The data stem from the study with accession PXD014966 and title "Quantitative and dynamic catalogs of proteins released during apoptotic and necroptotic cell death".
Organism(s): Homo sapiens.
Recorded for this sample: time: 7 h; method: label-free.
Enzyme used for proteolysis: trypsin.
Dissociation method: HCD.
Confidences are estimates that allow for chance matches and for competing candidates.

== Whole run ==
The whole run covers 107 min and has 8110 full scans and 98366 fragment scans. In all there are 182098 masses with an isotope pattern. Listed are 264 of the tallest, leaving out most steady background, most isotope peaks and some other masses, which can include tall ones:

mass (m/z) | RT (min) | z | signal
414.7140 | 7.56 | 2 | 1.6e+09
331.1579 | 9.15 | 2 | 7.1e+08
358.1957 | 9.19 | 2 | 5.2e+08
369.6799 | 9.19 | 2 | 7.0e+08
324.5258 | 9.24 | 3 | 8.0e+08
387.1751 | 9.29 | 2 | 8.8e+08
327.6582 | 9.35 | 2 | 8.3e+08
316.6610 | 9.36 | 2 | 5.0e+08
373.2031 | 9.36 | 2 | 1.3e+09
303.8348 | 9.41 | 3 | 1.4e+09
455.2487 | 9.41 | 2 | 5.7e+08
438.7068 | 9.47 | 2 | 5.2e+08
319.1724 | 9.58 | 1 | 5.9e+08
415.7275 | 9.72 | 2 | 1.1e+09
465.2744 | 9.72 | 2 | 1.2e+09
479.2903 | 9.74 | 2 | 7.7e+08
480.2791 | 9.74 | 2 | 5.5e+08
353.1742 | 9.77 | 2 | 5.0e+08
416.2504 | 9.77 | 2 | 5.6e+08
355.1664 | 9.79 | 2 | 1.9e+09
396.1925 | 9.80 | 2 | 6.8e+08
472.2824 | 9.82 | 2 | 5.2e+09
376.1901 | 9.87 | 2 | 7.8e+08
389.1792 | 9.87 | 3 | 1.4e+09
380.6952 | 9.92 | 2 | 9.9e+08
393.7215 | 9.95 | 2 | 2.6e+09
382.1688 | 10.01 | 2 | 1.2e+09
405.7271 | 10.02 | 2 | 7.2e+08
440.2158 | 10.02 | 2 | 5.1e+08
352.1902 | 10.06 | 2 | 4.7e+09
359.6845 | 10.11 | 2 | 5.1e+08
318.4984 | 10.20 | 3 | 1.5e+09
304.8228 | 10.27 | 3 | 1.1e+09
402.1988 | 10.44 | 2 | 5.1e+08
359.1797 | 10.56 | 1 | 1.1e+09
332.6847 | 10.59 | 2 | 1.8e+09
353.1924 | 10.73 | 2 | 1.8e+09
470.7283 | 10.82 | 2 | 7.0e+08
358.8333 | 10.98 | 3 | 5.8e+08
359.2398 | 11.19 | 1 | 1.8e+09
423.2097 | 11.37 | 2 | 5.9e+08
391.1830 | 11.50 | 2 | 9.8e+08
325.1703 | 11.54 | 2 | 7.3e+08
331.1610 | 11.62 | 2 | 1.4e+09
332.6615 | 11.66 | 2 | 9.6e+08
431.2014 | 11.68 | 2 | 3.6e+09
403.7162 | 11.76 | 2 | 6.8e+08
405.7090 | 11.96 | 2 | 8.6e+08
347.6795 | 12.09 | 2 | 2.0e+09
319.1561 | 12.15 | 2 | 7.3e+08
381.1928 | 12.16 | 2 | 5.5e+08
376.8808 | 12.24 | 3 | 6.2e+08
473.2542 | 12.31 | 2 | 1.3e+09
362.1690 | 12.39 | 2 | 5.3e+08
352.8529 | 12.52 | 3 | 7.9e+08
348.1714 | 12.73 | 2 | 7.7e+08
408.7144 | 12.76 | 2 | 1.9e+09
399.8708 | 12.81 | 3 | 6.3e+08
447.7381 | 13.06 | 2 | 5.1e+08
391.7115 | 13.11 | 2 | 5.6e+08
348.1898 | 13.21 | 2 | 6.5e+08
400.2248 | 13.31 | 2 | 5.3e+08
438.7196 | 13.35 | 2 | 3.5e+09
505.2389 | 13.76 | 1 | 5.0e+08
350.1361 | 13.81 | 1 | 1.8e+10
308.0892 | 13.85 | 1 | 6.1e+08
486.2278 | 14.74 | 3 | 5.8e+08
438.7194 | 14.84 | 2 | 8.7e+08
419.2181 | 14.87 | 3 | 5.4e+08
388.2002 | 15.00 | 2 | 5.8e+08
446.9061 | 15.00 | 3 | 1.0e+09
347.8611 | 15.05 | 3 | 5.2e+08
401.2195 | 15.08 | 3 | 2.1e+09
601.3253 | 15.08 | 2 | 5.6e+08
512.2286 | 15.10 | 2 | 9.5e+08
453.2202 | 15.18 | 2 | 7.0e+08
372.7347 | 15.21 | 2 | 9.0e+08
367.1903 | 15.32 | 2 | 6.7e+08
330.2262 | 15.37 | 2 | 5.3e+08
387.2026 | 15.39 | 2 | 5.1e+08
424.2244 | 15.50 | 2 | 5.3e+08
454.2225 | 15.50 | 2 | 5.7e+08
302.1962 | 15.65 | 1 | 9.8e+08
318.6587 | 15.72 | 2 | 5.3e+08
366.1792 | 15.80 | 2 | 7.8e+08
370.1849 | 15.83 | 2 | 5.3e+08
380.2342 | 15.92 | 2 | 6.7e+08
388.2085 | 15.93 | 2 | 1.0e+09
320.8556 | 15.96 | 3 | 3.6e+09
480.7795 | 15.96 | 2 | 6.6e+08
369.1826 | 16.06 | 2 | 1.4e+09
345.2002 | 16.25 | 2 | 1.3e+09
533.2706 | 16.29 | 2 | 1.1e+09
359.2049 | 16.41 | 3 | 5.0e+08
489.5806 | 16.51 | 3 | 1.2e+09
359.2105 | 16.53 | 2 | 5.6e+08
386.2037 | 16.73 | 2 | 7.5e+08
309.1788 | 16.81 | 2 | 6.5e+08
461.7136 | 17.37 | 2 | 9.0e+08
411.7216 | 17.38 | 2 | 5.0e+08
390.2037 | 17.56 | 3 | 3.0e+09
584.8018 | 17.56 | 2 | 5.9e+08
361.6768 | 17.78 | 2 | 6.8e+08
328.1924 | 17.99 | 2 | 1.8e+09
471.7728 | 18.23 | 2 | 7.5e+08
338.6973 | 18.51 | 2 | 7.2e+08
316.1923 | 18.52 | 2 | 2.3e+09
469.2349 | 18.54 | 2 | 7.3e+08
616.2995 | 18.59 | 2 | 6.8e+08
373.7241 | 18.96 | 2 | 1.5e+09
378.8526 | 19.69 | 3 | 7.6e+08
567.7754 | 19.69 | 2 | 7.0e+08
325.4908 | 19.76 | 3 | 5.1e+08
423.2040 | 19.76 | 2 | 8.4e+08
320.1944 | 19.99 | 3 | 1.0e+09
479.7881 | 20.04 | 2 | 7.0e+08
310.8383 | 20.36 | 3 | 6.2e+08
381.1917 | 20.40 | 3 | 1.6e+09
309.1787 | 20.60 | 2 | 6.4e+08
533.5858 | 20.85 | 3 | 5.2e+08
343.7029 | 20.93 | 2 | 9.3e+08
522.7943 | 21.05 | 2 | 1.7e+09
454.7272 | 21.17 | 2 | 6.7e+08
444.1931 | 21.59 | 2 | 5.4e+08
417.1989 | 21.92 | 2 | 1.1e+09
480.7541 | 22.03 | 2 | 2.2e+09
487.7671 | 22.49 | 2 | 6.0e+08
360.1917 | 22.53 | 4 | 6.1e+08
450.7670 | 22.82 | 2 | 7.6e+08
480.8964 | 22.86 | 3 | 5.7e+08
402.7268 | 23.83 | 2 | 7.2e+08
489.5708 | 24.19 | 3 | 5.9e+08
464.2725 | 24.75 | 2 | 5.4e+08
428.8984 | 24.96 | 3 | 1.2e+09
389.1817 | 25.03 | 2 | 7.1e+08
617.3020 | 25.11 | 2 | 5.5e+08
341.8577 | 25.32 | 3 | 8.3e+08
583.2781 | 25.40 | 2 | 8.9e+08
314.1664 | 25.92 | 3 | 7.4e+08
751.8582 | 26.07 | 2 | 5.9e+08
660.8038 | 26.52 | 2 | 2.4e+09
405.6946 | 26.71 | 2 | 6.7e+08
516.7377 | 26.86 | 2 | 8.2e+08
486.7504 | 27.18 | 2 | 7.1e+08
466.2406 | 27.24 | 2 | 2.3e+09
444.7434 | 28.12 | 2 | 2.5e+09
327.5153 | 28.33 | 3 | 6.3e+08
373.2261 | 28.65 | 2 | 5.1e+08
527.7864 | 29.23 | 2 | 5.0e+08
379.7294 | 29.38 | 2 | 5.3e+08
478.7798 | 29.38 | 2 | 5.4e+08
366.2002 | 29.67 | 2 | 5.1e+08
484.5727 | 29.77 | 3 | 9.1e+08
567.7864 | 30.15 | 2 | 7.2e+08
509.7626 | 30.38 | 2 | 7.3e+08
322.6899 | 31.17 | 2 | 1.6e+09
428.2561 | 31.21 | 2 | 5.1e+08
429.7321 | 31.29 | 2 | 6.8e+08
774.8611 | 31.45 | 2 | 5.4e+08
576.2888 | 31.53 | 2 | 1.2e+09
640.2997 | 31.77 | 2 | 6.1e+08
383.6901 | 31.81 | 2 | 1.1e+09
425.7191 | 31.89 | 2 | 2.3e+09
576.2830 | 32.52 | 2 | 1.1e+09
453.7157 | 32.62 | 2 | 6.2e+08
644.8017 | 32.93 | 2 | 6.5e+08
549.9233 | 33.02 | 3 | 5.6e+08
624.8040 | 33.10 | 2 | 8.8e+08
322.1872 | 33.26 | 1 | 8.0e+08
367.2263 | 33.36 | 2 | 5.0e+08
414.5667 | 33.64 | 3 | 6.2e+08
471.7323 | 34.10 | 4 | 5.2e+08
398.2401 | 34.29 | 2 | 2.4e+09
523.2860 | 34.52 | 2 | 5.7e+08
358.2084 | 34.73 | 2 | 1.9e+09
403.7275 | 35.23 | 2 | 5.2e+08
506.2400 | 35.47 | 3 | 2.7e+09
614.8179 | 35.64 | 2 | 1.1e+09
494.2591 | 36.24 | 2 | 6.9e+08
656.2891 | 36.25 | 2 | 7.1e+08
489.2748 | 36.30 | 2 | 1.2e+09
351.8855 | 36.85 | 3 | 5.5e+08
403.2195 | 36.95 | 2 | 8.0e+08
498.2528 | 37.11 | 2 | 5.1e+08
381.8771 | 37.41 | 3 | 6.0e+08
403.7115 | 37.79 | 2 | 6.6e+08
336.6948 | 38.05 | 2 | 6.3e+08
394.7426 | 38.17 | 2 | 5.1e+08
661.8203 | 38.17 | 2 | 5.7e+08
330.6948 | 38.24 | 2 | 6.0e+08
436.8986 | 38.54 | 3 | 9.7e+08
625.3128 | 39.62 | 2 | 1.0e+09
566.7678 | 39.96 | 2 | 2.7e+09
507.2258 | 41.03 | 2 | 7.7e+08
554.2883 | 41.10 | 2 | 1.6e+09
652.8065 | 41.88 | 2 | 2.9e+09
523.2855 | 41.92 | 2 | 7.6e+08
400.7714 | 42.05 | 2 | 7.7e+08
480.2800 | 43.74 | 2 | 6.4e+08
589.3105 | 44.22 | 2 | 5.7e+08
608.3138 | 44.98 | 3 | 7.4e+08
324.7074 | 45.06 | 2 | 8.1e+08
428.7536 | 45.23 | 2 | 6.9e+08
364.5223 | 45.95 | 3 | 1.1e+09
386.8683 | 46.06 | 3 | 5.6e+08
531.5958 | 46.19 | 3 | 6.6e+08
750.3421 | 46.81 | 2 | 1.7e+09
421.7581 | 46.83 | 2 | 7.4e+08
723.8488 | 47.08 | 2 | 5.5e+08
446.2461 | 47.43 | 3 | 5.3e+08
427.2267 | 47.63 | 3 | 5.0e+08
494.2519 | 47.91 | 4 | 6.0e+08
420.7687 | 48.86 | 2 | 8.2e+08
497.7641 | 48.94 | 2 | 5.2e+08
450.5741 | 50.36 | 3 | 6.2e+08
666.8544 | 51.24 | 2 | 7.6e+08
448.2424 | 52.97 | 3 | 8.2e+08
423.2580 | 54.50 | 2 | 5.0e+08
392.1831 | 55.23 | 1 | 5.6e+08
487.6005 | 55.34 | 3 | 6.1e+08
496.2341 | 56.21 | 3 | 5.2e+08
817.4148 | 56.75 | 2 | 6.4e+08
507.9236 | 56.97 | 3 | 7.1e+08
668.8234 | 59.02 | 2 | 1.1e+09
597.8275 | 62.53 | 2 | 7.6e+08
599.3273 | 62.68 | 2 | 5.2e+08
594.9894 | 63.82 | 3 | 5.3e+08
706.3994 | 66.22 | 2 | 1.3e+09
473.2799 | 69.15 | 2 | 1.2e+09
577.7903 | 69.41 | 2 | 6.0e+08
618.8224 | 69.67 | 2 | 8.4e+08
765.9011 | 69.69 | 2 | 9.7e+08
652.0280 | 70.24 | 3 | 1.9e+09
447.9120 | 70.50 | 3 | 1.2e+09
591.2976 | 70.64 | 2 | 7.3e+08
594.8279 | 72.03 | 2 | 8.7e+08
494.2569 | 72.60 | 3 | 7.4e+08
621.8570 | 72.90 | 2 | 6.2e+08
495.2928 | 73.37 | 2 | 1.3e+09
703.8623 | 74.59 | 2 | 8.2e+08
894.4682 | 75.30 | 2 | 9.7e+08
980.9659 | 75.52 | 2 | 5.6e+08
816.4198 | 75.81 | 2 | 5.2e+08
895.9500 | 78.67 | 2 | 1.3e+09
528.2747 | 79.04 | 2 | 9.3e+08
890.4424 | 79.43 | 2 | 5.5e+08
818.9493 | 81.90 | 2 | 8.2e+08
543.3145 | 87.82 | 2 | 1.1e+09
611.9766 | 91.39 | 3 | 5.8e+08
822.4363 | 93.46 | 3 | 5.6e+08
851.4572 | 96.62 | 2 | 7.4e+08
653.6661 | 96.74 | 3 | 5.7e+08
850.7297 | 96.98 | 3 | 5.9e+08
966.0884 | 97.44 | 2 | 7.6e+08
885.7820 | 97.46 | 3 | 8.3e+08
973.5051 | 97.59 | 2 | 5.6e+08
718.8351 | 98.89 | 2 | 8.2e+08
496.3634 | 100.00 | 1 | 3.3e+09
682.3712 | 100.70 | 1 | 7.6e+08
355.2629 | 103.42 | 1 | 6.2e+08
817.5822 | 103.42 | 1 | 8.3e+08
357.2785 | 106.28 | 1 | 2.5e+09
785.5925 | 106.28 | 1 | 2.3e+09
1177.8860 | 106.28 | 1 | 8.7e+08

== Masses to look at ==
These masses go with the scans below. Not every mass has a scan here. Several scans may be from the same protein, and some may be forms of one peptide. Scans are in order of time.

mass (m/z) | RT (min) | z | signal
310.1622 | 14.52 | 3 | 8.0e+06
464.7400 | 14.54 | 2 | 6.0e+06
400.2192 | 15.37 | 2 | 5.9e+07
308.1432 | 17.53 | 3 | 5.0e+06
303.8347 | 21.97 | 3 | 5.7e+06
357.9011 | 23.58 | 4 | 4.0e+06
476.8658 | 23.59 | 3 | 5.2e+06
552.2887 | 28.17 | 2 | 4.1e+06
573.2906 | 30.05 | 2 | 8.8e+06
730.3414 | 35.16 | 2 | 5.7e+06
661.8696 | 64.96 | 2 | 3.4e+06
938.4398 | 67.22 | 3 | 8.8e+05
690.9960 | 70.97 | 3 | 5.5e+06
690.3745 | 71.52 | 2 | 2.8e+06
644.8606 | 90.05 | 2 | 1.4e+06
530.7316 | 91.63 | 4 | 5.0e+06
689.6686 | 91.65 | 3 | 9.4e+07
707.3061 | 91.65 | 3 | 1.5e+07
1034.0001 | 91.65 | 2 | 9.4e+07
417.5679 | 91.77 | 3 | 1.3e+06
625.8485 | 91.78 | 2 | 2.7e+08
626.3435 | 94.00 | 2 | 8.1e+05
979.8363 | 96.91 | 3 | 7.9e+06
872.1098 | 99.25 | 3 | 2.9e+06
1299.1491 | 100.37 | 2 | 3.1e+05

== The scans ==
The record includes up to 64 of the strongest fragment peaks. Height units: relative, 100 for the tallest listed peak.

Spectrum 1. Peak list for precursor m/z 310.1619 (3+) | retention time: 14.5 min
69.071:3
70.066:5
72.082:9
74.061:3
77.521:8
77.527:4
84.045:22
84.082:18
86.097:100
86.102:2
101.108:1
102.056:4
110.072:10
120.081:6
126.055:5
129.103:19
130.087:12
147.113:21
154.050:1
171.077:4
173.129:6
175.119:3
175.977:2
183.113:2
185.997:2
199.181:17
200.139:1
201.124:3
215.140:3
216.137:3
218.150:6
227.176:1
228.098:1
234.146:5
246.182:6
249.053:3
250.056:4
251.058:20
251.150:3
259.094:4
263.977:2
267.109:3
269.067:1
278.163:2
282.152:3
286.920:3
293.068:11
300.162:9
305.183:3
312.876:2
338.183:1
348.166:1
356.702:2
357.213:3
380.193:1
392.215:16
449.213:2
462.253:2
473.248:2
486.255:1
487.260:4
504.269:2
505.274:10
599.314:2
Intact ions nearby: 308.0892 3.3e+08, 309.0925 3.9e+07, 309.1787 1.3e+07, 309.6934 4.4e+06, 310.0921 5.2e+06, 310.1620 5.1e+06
Fragment matches: 86.097 [Imm-L/I], 84.045 [Imm-E-H2O], 147.113 [y1], 129.103 [y1-H2O], 84.082 [Imm-K-NH3], 130.087 [y1-NH3], 110.072 [Imm-H], 72.082 [Imm-V], 300.162 [y5^2+], 173.129 [internal SL-CO], 234.146 [y2], 102.056 [a1], 74.061 [y1^2+], 201.124 [internal SL], 216.137 [y2-H2O], 267.109 [internal HE], 251.150 [internal LH], 599.314 [y5], 462.253 [y4], 356.702 [y6^2+], 183.113 [internal SL-H2O], 449.213 [b4-H2O], 380.193 [internal LHE], 338.183 [internal SLH], 348.166 [b6^2+], 101.108 [Imm-K]
Top candidate: ESLHEVSK (near certain)

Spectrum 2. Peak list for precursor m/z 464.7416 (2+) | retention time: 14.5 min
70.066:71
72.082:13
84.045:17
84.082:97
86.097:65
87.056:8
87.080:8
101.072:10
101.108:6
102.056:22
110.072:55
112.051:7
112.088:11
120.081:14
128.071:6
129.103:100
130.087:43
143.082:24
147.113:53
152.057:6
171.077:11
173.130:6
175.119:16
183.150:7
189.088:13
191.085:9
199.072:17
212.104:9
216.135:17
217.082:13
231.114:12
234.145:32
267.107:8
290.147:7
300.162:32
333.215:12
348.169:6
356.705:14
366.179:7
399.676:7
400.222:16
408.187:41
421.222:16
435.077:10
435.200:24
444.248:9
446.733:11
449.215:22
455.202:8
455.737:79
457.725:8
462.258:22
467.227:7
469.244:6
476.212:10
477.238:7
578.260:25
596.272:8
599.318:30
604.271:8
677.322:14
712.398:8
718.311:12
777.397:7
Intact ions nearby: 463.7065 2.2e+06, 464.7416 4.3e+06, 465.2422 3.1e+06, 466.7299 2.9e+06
The same neutral mass as scan 1, in a different charge state and at about the same time. Recurring here: that scan's b6^2+, y1, y2, y4, y5, y5^2+ and y6^2+.
Fragment matches: 129.103 [y1-H2O], 84.082 [Imm-K-NH3], 455.737 [precursor-H2O^2+], 86.097 [Imm-L/I], 110.072 [Imm-H], 147.113 [y1], 130.087 [y1-NH3], 234.145 [y2], 300.162 [y5^2+], 599.318 [y5], 578.260 [b5-H2O], 449.215 [b4-H2O], 102.056 [a1], 462.258 [y4], 84.045 [Imm-E-H2O], 216.135 [y2-H2O], 199.072 [b2-H2O], 400.222 [y7^2+], 356.705 [y6^2+], 677.322 [b6-H2O], 72.082 [Imm-V], 217.082 [b2], 189.088 [a2], 333.215 [y3], 444.248 [y4-H2O], 712.398 [y6], 596.272 [b5], 267.107 [internal HE], 467.227 [b4], 366.179 [internal HEV], 101.108 [Imm-K], 348.169 [b6^2+]
Top candidate: ESLHEVSK (near certain)

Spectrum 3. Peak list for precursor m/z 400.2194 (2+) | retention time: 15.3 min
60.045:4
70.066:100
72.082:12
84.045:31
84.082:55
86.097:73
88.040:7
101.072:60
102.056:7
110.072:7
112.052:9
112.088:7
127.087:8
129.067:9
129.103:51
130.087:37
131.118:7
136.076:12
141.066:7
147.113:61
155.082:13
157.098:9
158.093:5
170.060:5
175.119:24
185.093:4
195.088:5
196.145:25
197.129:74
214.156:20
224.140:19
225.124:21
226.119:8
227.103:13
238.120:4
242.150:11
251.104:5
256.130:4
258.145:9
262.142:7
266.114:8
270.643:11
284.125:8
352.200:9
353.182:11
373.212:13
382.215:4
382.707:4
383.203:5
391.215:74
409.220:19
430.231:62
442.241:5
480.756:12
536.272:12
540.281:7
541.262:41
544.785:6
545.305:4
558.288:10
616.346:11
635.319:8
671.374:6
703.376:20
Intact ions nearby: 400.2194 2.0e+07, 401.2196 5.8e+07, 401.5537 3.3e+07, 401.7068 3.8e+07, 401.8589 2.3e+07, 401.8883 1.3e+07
Fragment matches: 70.066 [Imm-P], 391.215 [precursor-H2O^2+], 86.097 [Imm-L/I], 430.231 [y4], 147.113 [y1], 101.072 [a1], 84.082 [Imm-K-NH3], 129.103 [y1-H2O], 541.262 [y5-NH3], 130.087 [y1-NH3], 84.045 [Imm-E-H2O], 225.124 [b2-NH3], 214.156 [a2], 224.140 [b2-H2O], 409.220 [b4-H2O], 227.103 [internal PE], 373.212 [y3], 155.082 [internal GP], 353.182 [b3-NH3], 242.150 [b2], 270.643 [y5-H2O^2+], 558.288 [y5], 352.200 [b3-H2O], 258.145 [y2-H2O], 127.087 [internal GP-CO], 284.125 [internal GPE], 635.319 [b6-H2O], 266.114 [internal GPE-H2O], 540.281 [y5-H2O], 102.056 [Imm-E], 671.374 [y6]
Top candidate: QLQGPEK (near certain)

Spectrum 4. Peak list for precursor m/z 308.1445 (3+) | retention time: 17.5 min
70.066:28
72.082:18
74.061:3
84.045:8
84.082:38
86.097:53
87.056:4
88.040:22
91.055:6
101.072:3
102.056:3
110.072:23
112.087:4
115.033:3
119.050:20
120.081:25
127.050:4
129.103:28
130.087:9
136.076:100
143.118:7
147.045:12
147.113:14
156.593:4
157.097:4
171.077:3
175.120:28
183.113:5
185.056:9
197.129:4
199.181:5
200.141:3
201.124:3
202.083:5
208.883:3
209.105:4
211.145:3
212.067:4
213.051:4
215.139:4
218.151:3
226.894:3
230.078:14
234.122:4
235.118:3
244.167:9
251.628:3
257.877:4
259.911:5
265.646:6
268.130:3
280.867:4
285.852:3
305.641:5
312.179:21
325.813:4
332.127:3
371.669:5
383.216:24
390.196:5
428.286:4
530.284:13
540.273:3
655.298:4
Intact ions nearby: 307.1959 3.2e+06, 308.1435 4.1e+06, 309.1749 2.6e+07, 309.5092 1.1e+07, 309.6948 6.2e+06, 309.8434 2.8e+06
Fragment matches: 136.076 [Imm-Y], 175.120 [y1], 120.081 [Imm-F], 383.216 [y3], 110.072 [Imm-H], 88.040 [Imm-D], 312.179 [y2], 530.284 [y4], 265.646 [y4^2+], 371.669 [y6-NH3^2+], 112.087 [Imm-R-NH3], 87.056 [Imm-N], 156.593 [y2^2+]
Top candidate: YDNFAHR (near certain)

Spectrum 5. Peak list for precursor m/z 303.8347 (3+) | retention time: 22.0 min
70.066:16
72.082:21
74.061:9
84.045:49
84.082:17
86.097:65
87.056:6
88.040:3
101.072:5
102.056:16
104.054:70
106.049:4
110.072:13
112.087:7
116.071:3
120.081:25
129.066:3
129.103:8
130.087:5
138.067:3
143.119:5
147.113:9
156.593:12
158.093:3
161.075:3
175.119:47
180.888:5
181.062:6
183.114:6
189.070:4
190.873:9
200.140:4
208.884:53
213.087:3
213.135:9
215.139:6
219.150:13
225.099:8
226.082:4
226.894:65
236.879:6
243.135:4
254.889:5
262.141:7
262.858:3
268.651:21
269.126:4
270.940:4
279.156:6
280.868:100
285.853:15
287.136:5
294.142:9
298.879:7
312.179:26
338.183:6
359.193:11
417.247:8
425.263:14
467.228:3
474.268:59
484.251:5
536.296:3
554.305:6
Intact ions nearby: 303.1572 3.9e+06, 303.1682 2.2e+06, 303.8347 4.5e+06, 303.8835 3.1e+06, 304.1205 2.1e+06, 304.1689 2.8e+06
Fragment matches: 86.097 [Imm-L/I], 84.045 [Imm-E-H2O], 175.119 [y1], 312.179 [y2], 268.651 [y4-H2O^2+], 102.056 [Imm-E], 425.263 [y3], 110.072 [Imm-H], 156.593 [y2^2+], 213.135 [y3^2+], 225.099 [b2-H2O], 112.087 [Imm-R-NH3], 554.305 [y4], 87.056 [Imm-N], 338.183 [b3-H2O], 101.072 [a1], 226.082 [b2-NH3], 536.296 [y4-H2O], 158.093 [y1-NH3], 467.228 [b4-H2O]
Top candidate: QNLEIHR (near certain)

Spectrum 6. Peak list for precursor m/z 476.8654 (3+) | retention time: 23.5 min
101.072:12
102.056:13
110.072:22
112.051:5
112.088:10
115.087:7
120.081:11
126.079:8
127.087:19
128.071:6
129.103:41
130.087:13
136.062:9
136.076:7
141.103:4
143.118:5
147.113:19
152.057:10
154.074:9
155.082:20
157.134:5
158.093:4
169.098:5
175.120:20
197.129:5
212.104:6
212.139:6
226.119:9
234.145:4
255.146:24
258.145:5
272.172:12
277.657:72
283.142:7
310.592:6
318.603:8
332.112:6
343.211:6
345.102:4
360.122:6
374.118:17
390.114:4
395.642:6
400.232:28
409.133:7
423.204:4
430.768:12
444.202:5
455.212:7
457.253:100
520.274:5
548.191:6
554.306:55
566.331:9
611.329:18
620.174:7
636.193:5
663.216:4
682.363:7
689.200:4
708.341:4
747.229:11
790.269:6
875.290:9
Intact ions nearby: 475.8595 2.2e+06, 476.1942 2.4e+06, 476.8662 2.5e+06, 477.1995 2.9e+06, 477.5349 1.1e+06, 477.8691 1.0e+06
Fragment matches: 457.253 [y5], 277.657 [y6^2+], 554.306 [y6], 400.232 [y4], 255.146 [y2-NH3], 155.082 [b2], 175.120 [y1], 127.087 [a2], 611.329 [y7], 272.172 [y2], 101.072 [Imm-Q], 747.229 [b7], 112.088 [Imm-R-NH3], 875.290 [b9], 226.119 [b3], 682.363 [y8], 283.142 [internal AGPG], 212.104 [internal GPG], 343.211 [y3], 169.098 [internal PA], 141.103 [internal PA-CO], 158.093 [y1-NH3]
Top candidate: GPAPQDQAGPGGAPR, carrying an iron(III) ion in place of three protons (+52.911 Da) at an undetermined site (very likely)

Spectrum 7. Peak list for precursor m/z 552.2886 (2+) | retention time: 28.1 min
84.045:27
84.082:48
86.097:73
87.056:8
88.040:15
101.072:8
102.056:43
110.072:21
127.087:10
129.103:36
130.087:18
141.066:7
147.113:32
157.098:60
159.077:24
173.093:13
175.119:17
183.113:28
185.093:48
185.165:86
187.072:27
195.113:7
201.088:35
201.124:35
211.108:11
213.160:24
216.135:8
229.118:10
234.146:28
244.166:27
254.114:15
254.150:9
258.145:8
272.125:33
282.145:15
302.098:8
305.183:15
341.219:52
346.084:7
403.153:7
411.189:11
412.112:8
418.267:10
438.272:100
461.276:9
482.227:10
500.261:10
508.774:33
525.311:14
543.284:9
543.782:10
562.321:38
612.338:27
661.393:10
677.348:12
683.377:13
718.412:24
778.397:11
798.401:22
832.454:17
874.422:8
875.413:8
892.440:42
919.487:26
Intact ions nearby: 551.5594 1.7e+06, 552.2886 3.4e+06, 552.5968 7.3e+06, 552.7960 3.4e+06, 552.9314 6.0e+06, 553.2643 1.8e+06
Fragment matches: 86.097 [Imm-L/I], 157.098 [a2], 84.082 [Imm-K-NH3], 185.093 [b2], 562.321 [y6], 129.103 [y1-H2O], 508.774 [y11^2+], 272.125 [b3], 147.113 [y1], 234.146 [y2], 919.487 [y10], 718.412 [y8], 130.087 [y1-NH3], 832.454 [y9], 254.114 [b3-H2O], 305.183 [y3], 661.393 [y7], 500.261 [y11-NH3^2+], 543.782 [precursor-NH3^2+], 418.267 [y4], 543.284 [precursor-H2O^2+], 87.056 [Imm-N], 216.135 [y2-H2O], 258.145 [internal GSL]
Top candidate: SPSNGVGSLASK (near certain)

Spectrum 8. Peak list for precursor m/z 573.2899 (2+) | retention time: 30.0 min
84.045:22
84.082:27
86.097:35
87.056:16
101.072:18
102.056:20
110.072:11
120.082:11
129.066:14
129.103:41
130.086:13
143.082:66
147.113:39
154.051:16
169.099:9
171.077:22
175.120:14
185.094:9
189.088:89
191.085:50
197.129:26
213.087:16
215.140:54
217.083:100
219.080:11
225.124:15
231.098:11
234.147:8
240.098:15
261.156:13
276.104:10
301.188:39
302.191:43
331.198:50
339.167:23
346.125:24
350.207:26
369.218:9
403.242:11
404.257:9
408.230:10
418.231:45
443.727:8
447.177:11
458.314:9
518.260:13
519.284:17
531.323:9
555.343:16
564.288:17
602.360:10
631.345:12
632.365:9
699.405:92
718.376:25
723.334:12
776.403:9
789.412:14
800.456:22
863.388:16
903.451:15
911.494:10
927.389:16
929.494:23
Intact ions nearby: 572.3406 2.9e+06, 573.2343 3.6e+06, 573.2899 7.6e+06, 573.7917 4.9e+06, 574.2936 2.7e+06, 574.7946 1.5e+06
Fragment matches: 217.083 [b2], 699.405 [y7], 189.088 [a2], 331.198 [y3], 418.231 [y4], 129.103 [y1-H2O], 147.113 [y1], 86.097 [Imm-L/I], 84.082 [Imm-K-NH3], 350.207 [y7^2+], 346.125 [b3], 929.494 [y9], 84.045 [Imm-E-H2O], 800.456 [y8], 102.056 [Imm-E], 564.288 [precursor-H2O^2+], 213.087 [internal ET-H2O], 130.086 [y1-NH3], 231.098 [internal ET], 447.177 [b4], 911.494 [y9-H2O], 602.360 [y6], 169.099 [internal PA], 185.094 [internal SP], 531.323 [y5], 234.147 [y2]
Top candidate: SEETPAISPSK (near certain)

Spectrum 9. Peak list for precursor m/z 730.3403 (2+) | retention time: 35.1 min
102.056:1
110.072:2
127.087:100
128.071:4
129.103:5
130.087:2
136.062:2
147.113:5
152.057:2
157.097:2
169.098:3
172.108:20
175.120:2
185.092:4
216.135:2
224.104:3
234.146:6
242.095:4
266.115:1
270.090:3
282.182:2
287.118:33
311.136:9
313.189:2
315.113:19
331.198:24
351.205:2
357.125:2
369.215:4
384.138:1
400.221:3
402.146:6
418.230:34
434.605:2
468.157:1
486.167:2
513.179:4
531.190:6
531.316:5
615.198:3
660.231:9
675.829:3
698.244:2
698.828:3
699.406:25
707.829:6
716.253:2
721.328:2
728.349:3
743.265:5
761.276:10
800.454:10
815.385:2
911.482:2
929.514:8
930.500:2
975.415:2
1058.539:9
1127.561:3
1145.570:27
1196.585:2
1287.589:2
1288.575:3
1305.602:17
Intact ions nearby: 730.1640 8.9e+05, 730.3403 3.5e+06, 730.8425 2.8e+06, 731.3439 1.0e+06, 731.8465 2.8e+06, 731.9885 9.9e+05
Against scan 8, this peptide measures about 314.10 Da heavier. Shared peaks include that scan's y1, y2, y3, y4, y5, y7 and y8. Moved by the same mass: scan 8's b2 to 531.190 (b4 here), b3 to 660.231 (b5 here), b4 to 761.276 (b6 here).
Fragment matches: 127.087 [a1], 418.230 [y4], 287.118 [a2], 1145.570 [y11], 699.406 [y7], 331.198 [y3], 315.113 [b2], 1305.602 [y12], 800.454 [y8], 761.276 [b6], 660.231 [b5], 1058.539 [y10], 234.146 [y2], 402.146 [b3], 531.190 [b4], 147.113 [y1], 129.103 [y1-H2O], 743.265 [b6-H2O], 531.316 [y5], 513.179 [b4-H2O], 369.215 [internal PAIS], 185.092 [internal SP], 400.221 [y4-H2O], 1127.561 [y11-H2O], 169.098 [internal PA], 1288.575 [y12-NH3], 313.189 [y3-H2O], 130.087 [y1-NH3], 1287.589 [y12-H2O], 216.135 [y2-H2O], 157.097 [internal SP-CO], 911.482 [y9-H2O], 282.182 [internal PAI], 102.056 [Imm-E], 384.138 [b3-H2O]
Top candidate: (+57.02)-PC(+57.02)SEETPAISPSK (toss-up)

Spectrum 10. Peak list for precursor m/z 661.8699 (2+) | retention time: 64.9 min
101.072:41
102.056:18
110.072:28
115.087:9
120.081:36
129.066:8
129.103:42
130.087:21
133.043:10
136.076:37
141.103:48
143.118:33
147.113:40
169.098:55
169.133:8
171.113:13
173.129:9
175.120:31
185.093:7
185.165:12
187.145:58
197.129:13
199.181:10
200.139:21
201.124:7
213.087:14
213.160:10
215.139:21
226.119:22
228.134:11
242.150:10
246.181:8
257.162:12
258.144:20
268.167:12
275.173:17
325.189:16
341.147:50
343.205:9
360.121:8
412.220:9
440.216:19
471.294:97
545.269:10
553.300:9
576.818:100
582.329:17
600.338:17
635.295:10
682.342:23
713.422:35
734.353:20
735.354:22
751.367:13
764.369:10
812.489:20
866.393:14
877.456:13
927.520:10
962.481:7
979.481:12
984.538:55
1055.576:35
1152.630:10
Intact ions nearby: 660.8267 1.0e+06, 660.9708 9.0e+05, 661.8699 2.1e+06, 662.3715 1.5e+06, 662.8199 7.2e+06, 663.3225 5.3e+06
Fragment matches: 576.818 [y11^2+], 471.294 [y4], 984.538 [y9], 341.147 [internal PAGD], 129.103 [y1-H2O], 101.072 [Imm-Q], 147.113 [y1], 713.422 [y6], 1055.576 [y10], 143.118 [a2], 226.119 [internal PAG], 130.087 [y1-NH3], 258.144 [y2-NH3], 812.489 [y7], 440.216 [internal PAGDV], 102.056 [Imm-E], 275.173 [y2], 600.338 [y5], 582.329 [y5-H2O], 325.189 [internal PVQ], 171.113 [b2], 268.167 [b3], 257.162 [y2-H2O], 927.520 [y8], 1152.630 [y11], 553.300 [internal PAGDVL]
Top candidate: GLPAGDVLEPVQK (near certain)

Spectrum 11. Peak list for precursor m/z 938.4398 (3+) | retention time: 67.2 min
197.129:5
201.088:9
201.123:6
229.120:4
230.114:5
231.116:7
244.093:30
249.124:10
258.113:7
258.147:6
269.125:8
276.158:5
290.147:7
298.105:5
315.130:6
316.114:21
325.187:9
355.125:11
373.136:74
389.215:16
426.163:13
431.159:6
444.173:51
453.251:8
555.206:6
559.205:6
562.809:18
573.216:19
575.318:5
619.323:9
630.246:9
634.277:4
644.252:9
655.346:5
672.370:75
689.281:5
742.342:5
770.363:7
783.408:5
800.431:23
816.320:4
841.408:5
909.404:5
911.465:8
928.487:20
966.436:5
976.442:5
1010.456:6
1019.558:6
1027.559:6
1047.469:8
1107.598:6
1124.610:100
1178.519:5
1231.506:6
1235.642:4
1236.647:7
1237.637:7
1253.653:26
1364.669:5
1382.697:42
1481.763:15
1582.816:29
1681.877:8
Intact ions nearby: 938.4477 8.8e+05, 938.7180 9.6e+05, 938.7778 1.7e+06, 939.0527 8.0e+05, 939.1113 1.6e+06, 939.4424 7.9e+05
Fragment matches: 1124.610 [y10], 672.370 [y6], 373.136 [b4], 444.173 [b5], 1382.697 [y12], 244.093 [internal ADG], 1582.816 [y14], 1253.653 [y11], 800.431 [y7], 316.114 [b3], 928.487 [y8], 573.216 [b6], 562.809 [y10^2+], 389.215 [y3], 1481.763 [y13], 426.163 [b5-H2O], 355.125 [b4-H2O], 325.187 [internal PVQ], 644.252 [b7], 201.088 [b2], 1681.877 [y15], 911.465 [y8-NH3], 290.147 [y2], 1236.647 [y11-H2O M+1], 555.206 [b6-H2O], 201.123 [internal VT], 1027.559 [y9], 1231.506 [b13], 315.130 [internal ADGA], 655.346 [y6-NH3], 298.105 [b3-H2O], 575.318 [y5], 197.129 [internal PV], 230.114 [internal TQ], 783.408 [y7-NH3], 1235.642 [y11-H2O], 229.120 [internal VE]
Top candidate: (+42.01)-SADGAEADGSTQVTVEEPVQQPSVVDR (near certain)

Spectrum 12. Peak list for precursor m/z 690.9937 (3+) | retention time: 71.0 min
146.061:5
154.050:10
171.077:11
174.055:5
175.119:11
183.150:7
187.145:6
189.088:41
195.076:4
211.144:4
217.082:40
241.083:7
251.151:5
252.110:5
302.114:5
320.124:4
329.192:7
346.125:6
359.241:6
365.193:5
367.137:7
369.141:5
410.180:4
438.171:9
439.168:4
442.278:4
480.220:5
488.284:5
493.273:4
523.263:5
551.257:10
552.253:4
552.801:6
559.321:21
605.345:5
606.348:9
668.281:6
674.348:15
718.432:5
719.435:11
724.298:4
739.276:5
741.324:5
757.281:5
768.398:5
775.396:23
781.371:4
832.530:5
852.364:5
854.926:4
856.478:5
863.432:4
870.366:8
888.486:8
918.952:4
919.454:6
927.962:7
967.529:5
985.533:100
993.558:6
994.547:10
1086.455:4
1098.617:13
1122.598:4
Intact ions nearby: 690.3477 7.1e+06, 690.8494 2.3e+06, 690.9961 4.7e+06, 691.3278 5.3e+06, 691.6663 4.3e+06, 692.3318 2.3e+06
Fragment matches: 985.533 [y9], 189.088 [a2], 217.082 [b2], 775.396 [y7], 559.321 [y5], 674.348 [y6], 1098.617 [y10], 175.119 [y1], 438.171 [internal ADNH], 888.486 [y8], 367.137 [internal DNH], 927.962 [y16^2+], 183.150 [internal LP-CO], 359.241 [y3], 919.454 [y16-H2O^2+ M+1], 346.125 [b3], 302.114 [internal EW(+3.99)-H2O], 768.398 [y14^2+], 251.151 [internal HL], 252.110 [internal NH], 488.284 [y4], 967.529 [y9-H2O], 365.193 [internal NHL], 480.220 [internal DNHL], 854.926 [y15-NH3^2+], 863.432 [y15^2+], 1086.455 [b9], 320.124 [internal EW(+3.99)], 493.273 [y9^2+], 918.952 [y16-H2O^2+], 211.144 [internal LP]
Top candidate: SEEW(+3.99)ADNHLPLTDAELAR (very likely)

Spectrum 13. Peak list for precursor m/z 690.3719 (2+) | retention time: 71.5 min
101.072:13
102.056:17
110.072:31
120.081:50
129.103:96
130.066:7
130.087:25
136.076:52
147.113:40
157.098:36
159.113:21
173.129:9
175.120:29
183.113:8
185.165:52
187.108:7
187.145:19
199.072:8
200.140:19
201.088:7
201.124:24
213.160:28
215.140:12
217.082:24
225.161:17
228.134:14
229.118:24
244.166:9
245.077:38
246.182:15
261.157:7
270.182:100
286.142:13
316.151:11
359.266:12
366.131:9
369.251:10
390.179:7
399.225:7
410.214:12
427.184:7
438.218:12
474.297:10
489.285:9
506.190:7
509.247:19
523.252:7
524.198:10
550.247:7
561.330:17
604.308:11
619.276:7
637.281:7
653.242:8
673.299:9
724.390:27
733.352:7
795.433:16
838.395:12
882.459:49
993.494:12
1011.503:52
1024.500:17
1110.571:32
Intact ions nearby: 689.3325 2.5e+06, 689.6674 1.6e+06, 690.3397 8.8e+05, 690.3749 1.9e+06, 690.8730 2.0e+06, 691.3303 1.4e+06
Fragment matches: 270.182 [b3], 129.103 [a2], 136.076 [Imm-Y], 1011.503 [y9], 185.165 [internal VI-CO], 882.459 [y8], 147.113 [y1], 157.098 [b2], 1110.571 [y10], 213.160 [internal VI], 724.390 [y6], 130.087 [y1-NH3], 217.082 [internal ES], 201.124 [internal VE-CO], 229.118 [internal VE], 561.330 [y5], 102.056 [Imm-E], 795.433 [y7], 246.182 [y2], 359.266 [y3], 993.494 [y9-H2O], 316.151 [internal VES], 369.251 [b4], 474.297 [y4], 366.131 [internal YSD], 199.072 [internal ES-H2O]
Top candidate: GVIVESAYSDIVK (near certain)

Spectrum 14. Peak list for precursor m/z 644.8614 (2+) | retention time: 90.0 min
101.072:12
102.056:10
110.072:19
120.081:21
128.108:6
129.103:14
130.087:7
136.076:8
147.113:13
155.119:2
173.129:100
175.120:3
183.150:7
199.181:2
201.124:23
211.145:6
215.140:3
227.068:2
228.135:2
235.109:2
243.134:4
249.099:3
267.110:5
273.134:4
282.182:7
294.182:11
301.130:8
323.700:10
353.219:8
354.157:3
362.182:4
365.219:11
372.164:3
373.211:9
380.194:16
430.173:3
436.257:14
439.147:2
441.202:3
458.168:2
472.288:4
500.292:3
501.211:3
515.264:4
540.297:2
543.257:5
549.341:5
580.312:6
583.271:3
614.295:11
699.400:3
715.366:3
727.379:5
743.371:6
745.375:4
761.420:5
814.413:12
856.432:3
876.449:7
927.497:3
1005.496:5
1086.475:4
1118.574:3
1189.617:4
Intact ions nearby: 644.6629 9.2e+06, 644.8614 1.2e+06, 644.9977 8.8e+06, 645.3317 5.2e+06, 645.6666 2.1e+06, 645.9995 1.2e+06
Fragment matches: no assignments
Top candidate: no confident match

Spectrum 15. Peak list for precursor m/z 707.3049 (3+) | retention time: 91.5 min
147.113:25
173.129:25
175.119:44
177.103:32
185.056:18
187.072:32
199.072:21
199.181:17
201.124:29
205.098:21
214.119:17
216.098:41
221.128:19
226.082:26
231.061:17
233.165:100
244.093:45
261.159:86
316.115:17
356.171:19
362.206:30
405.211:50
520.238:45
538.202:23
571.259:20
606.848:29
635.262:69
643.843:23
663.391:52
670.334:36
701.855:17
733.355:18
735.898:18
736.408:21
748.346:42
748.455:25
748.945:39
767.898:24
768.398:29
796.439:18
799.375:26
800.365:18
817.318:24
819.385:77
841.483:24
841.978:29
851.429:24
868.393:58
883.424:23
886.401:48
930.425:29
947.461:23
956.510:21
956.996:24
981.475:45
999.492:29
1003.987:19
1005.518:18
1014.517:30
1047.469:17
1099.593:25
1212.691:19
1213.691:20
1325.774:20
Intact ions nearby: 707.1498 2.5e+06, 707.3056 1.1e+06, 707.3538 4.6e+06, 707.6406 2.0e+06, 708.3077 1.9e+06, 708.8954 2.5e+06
Fragment matches: 233.165 [a2], 261.159 [b2], 819.385 [y7], 635.262 [y5], 405.211 [y3], 520.238 [y4], 175.119 [y1], 748.346 [y6], 930.425 [y8-NH3]
Top candidate: IFYPEIEEVQALDDTER with an iron(III) ion in place of three protons (+52.911 Da); the site is not settled (very likely)

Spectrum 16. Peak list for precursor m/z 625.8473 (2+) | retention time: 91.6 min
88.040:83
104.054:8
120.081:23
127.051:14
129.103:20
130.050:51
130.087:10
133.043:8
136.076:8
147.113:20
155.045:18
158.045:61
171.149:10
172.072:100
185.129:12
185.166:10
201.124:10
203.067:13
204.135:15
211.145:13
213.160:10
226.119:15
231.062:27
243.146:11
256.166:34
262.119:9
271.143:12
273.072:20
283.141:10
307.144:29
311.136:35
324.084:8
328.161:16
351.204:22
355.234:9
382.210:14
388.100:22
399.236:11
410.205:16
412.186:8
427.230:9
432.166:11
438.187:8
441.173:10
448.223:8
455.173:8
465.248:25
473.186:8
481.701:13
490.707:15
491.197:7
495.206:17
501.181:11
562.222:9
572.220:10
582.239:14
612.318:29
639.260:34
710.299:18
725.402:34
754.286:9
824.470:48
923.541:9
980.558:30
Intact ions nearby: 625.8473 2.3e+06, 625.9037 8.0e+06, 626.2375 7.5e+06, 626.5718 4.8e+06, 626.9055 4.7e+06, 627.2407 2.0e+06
Fragment matches: 172.072 [b2], 824.470 [y7], 311.136 [b4-NH3], 725.402 [y6], 256.166 [internal VGV], 980.558 [y9], 612.318 [y5], 465.248 [y4], 120.081 [Imm-F], 351.204 [y3], 129.103 [y1-H2O], 147.113 [y1], 155.045 [b2-NH3], 328.161 [b4], 410.205 [b5-NH3], 204.135 [y2], 271.143 [b3], 399.236 [a5], 243.146 [a3], 130.087 [y1-NH3], 923.541 [y8], 427.230 [b5], 355.234 [internal VGVV], 448.223 [y4-NH3]
Top candidate: GNVGVVLFNFGK (near certain)

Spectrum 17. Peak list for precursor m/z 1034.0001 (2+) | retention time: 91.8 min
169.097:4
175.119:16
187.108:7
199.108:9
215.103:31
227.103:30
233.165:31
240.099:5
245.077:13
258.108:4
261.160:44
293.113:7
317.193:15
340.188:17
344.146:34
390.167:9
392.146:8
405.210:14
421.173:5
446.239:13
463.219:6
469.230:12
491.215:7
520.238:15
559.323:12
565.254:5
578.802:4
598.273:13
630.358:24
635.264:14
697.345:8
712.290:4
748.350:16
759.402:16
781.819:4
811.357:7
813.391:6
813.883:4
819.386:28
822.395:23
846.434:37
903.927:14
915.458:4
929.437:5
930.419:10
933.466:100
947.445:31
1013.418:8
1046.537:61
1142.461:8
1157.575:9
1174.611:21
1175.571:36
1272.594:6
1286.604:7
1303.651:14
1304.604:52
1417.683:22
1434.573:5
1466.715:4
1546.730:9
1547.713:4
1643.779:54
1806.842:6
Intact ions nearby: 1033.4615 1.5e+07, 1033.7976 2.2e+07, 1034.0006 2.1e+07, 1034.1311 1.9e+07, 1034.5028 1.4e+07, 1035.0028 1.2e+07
Against scan 15, the neutral mass is about 52.91 Da lighter. Shared peaks include scan 15's b2, y1, y3, y4, y5, y6 and y7.
Fragment matches: 1643.779 [y14], 1304.604 [y11], 261.160 [b2], 233.165 [a2], 947.445 [y8], 227.103 [internal PE], 819.386 [y7], 822.395 [y14^2+], 1417.683 [y12], 340.188 [internal PEI], 175.119 [y1], 748.350 [y6], 520.238 [y4], 405.210 [y3], 635.264 [y5], 903.927 [y15^2+], 598.273 [internal PEIEE], 469.230 [internal PEIE], 930.419 [y8-NH3], 199.108 [internal PE-CO], 1546.730 [y13], 390.167 [internal YPE], 697.345 [internal PEIEEV], 1806.842 [y15], 813.391 [y14-H2O^2+], 929.437 [y8-H2O], 813.883 [y14-NH3^2+]
Top candidate: IFYPEIEEVQALDDTER (near certain)
Probably mixed in: VDEFPLC(+57.02)GHM(+15.99)VSDEYEQLSSEALEAAR, charge 3, m/z 1033.46; its peaks: 215.103 [b2], 317.193 [y3], 344.146 [b3], 446.239 [y4], 491.215 [b4], 559.323 [y5], 630.358 [y6], 759.402 [y7], 846.434 [y8], 933.466 [y9], 1174.611 [y11], 1303.651 [y12], 1466.715 [y13]

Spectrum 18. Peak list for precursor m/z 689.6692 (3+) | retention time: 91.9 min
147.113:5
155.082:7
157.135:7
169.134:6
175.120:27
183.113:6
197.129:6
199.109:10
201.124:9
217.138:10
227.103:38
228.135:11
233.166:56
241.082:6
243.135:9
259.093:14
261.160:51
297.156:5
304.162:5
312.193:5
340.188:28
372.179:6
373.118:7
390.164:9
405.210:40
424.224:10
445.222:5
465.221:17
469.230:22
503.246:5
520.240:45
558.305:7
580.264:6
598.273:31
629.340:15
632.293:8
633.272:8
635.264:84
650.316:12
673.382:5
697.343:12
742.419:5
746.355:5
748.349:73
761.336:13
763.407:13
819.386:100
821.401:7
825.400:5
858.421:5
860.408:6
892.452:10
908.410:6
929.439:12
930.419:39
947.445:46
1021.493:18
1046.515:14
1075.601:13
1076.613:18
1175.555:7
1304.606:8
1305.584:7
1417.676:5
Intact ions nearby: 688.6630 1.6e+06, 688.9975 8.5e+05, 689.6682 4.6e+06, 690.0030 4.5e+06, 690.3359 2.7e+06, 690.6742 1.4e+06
Same neutral mass as scan 17, in a different charge state and at about the same time. Recurring here: scan 17's y3, y4, y5, y6, y7, y8, y11 and y12.
Fragment matches: 819.386 [y7], 635.264 [y5], 748.349 [y6], 233.166 [a2], 261.160 [b2], 947.445 [y8], 520.240 [y4], 405.210 [y3], 930.419 [y8-NH3], 227.103 [internal PE], 598.273 [internal PEIEE], 340.188 [internal PEI], 175.120 [y1], 469.230 [internal PEIE], 1021.493 [b8], 465.221 [y8-H2O^2+], 1046.515 [y9], 259.093 [internal EE], 763.407 [b6], 929.439 [y8-H2O], 650.316 [b5], 697.343 [internal PEIEEV], 228.135 [internal VQ], 892.452 [b7], 424.224 [b3], 199.109 [internal PE-CO], 390.164 [internal YPE], 243.135 [internal EI], 1304.606 [y11], 1175.555 [y10], 241.082 [internal EE-H2O], 372.179 [internal EIE], 1417.676 [y12], 304.162 [y2]
Top candidate: IFYPEIEEVQALDDTER (near certain)

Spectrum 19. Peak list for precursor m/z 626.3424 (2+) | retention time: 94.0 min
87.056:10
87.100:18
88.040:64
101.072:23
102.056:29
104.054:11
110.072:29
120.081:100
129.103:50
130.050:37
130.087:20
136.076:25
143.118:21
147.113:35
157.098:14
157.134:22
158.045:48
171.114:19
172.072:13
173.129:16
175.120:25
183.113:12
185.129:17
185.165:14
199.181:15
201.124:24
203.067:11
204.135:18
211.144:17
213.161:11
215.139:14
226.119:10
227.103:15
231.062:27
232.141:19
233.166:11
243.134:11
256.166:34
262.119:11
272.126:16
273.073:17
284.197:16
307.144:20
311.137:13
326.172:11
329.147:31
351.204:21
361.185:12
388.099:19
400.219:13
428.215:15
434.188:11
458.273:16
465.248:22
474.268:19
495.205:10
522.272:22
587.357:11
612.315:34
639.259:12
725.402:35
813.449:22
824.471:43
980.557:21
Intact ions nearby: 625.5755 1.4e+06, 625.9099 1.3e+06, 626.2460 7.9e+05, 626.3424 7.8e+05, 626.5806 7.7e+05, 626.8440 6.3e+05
Compared with scan 16, the neutral mass is about 0.99 Da heavier. Shared peaks include that scan's y1, y2, y3, y4, y5, y6, y7 and y9. Moved by the same mass: that scan's b3 to 272.126, b4 to 329.147, b5 to 428.215.
Fragment matches: 120.081 [Imm-F], 129.103 [y1-H2O], 824.471 [y7], 147.113 [y1], 725.402 [y6], 256.166 [internal VGV], 612.315 [y5], 329.147 [b4], 465.248 [y4], 522.272 [internal LFNF], 980.557 [y9], 351.204 [y3], 130.087 [y1-NH3], 204.135 [y2], 272.126 [b3], 428.215 [b5], 400.219 [a5], 311.137 [b4-H2O], 87.056 [Imm-N]
Top candidate: GN(+0.98)VGVVLFNFGK (very likely)

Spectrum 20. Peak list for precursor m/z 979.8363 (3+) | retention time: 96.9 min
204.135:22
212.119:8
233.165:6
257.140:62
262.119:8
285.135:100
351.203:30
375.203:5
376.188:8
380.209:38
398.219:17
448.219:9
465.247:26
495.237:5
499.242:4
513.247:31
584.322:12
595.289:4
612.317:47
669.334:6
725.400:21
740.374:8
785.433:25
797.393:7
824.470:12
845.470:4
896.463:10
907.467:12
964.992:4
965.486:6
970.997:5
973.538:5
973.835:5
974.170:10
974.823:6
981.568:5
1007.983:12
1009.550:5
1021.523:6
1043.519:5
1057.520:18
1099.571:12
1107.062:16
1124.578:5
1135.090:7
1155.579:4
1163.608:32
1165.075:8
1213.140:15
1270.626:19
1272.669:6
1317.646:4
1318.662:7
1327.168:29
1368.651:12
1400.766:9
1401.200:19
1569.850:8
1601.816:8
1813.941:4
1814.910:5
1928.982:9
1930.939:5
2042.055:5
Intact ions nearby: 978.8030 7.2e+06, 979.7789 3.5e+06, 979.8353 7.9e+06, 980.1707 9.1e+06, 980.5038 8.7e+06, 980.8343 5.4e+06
Relative to scan 16, the neutral mass is about 1686.81 Da heavier. Shared peaks include that scan's y2, y3, y4, y6 and y7.
Fragment matches: 285.135 [b2], 257.140 [a2], 612.317 [b5], 380.209 [b3-H2O], 1163.608 [b22^2+], 513.247 [b4], 351.203 [y3], 465.247 [y4], 785.433 [y14^2+], 204.135 [y2], 725.400 [y6], 1057.520 [b20^2+], 398.219 [b3], 1107.062 [b21^2+], 1213.140 [y23^2+], 584.322 [a5], 824.470 [y7], 1099.571 [y20^2+], 1368.651 [b13], 907.467 [y16^2+], 1007.983 [b19^2+], 896.463 [b9], 974.170 [precursor-NH3^3+], 1928.982 [y17], 448.219 [y4-NH3], 740.374 [b7], 376.188 [internal FID], 262.119 [internal FN], 1569.850 [y14], 1318.662 [y25-NH3^2+], 797.393 [b8], 1135.090 [y21^2+], 1021.523 [y18^2+], 965.486 [y17^2+ M+1], 669.334 [b6], 2042.055 [y18], 1124.578 [b11], 375.203 [internal LFN], 495.237 [b4-H2O], 973.835 [precursor-H2O^3+], 1009.550 [b10], 1813.941 [y16], 964.992 [y17^2+], 595.289 [y5-NH3]
Top candidate: HFIDVGAGVIDEDYRGNVGVVLFNFGK (near certain)

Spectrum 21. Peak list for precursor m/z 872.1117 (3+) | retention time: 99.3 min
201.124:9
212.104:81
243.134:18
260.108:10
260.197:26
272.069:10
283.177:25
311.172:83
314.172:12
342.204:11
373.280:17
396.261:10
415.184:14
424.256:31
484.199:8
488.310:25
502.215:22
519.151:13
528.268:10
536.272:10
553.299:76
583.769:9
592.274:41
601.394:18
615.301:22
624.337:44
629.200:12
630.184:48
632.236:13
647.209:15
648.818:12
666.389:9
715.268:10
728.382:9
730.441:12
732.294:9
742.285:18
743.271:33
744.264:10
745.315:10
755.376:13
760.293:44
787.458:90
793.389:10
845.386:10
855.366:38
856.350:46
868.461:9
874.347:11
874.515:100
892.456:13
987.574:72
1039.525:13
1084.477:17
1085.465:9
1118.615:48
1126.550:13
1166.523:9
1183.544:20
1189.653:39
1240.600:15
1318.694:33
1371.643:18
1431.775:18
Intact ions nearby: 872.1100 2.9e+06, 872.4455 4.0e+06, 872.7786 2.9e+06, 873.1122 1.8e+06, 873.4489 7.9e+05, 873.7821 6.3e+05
Fragment matches: 787.458 [y7], 311.172 [internal PNV], 212.104 [internal PN], 553.299 [internal PNVLE], 987.574 [y9], 1118.615 [y10], 630.184 [b5-NH3], 856.350 [b7-NH3], 760.293 [b6], 624.337 [internal PNVLEA], 1189.653 [y11], 855.366 [b7-H2O], 743.271 [b6-NH3], 1318.694 [y12], 424.256 [internal IPNV], 260.197 [y2], 488.310 [y4], 1183.544 [b10], 601.394 [y5], 742.285 [b6-H2O], 243.134 [internal LE], 1431.775 [y13], 1084.477 [b9], 373.280 [y3], 647.209 [b5], 415.184 [internal GELD], 519.151 [internal C(+57.02)END], 314.172 [internal LEA], 730.441 [y6], 629.200 [b5-H2O], 342.204 [internal DII], 272.069 [b2-NH3], 1166.523 [b10-NH3], 732.294 [a6], 201.124 [internal IS]
Top candidate: QC(+57.02)ENDIIPNVLEAMISGELDILK (near certain)

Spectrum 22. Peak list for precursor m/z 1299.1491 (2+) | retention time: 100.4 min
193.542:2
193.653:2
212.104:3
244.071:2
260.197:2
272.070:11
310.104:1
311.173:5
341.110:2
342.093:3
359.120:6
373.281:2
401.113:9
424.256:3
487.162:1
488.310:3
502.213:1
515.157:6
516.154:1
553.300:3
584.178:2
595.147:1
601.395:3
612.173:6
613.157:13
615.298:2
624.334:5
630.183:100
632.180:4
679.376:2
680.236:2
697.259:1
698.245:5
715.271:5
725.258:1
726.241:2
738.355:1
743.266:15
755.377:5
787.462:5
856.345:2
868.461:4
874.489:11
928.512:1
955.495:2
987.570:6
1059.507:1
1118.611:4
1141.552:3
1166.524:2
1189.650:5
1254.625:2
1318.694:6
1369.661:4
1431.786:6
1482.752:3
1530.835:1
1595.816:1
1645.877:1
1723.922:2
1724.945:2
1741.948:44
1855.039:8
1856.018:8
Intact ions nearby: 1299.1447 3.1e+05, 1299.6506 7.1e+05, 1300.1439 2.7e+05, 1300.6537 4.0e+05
Compared with scan 21, this peptide measures about 17.03 Da lighter. The peaks in common include that scan's y4, y5, y7, y9, y10, y11, y12 and y13. Shifted by that mass: scan 21's b5 to 630.183, b6 to 743.266, b10 to 1166.524.
Fragment matches: 630.183 [b5], 1741.948 [y16], 743.266 [b6], 613.157 [b5-NH3], 874.489 [y8], 272.070 [b2], 401.113 [b3], 1855.039 [y17], 515.157 [b4], 359.120 [internal END], 1431.786 [y13], 987.570 [y9], 612.173 [b5-H2O], 1318.694 [y12], 715.271 [a6], 1189.650 [y11], 624.334 [internal PNVLEA], 311.173 [internal PNV], 787.462 [y7], 1118.611 [y10], 553.300 [internal PNVLE], 424.256 [internal IPNV], 601.395 [y5], 212.104 [internal PN], 488.310 [y4], 856.345 [b7], 1166.524 [b10], 341.110 [internal END-H2O], 260.197 [y2], 726.241 [b6-NH3], 244.071 [a2], 1723.922 [y16-H2O], 373.281 [y3], 725.258 [b6-H2O], 1530.835 [y14], 487.162 [a4]
Top candidate: (-17.03)-QC(+57.02)ENDIIPNVLEAMISGELDILK (near certain)

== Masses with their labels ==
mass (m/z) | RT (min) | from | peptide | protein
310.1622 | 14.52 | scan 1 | ESLHEVSK | TIMM44
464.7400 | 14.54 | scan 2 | ESLHEVSK | TIMM44
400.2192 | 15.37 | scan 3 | QLQGPEK | PLIN3
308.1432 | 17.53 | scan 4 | YDNFAHR | NIPSNAP3A (or a close relative)
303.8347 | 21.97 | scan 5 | QNLEIHR | RBM10 (or a close relative)
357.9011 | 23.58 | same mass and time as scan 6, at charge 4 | GPAPQDQAGPGGAPR with an iron(III) ion in place of three protons (+52.911 Da); the site is not settled | CLPTM1
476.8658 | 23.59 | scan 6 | GPAPQDQAGPGGAPR, carrying an iron(III) ion in place of three protons (+52.911 Da) at an undetermined site | CLPTM1
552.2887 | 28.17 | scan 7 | SPSNGVGSLASK | TMEM38B
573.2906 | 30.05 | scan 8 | SEETPAISPSK | a variant or close relative of DUT
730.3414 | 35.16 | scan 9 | (+57.02)-PC(+57.02)SEETPAISPSK (uncertain) | a variant or close relative of DUT, if the peptide is right
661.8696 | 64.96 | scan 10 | GLPAGDVLEPVQK | GALNT1
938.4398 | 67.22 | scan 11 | (+42.01)-SADGAEADGSTQVTVEEPVQQPSVVDR | PLIN3
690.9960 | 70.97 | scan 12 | SEEW(+3.99)ADNHLPLTDAELAR | PLIN3
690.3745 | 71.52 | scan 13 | GVIVESAYSDIVK | PPP2R5A
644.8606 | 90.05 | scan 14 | no label | -
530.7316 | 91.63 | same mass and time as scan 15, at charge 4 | IFYPEIEEVQALDDTER and an iron(III) ion in place of three protons (+52.911 Da), position not fixed by the fragments | DUT
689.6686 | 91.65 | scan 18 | IFYPEIEEVQALDDTER | DUT
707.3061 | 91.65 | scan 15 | IFYPEIEEVQALDDTER and an iron(III) ion in place of three protons (+52.911 Da), position not fixed by the fragments | DUT
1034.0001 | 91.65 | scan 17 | IFYPEIEEVQALDDTER | DUT
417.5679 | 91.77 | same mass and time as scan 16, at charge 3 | GNVGVVLFNFGK | DUT
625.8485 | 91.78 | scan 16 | GNVGVVLFNFGK | DUT
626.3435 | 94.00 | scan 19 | GN(+0.98)VGVVLFNFGK | DUT
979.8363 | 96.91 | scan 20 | HFIDVGAGVIDEDYRGNVGVVLFNFGK | DUT
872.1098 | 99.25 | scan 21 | QC(+57.02)ENDIIPNVLEAMISGELDILK | TIMM44
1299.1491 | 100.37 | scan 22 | (-17.03)-QC(+57.02)ENDIIPNVLEAMISGELDILK | TIMM44

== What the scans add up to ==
- Scans 1, 2, 21 and 22: 2 peptides of Mitochondrial import inner membrane translocase subunit TIM44 (TIMM44, O43615). These scans cover residues 131-138 and 318-340 of its 452 residues.
- Scans 3, 11 and 12: 3 peptides of Perilipin-3 (PLIN3, O60664). These scans cover residues 2-28, 196-213 and 308-314 of its 434 residues.
- Scans 8, 15, 16, 17, 18, 19 and 20: 4 peptides of Deoxyuridine 5'-triphosphate nucleotidohydrolase, mitochondrial (DUT, P33316) or of its close relatives. Scan 9 may belong here too.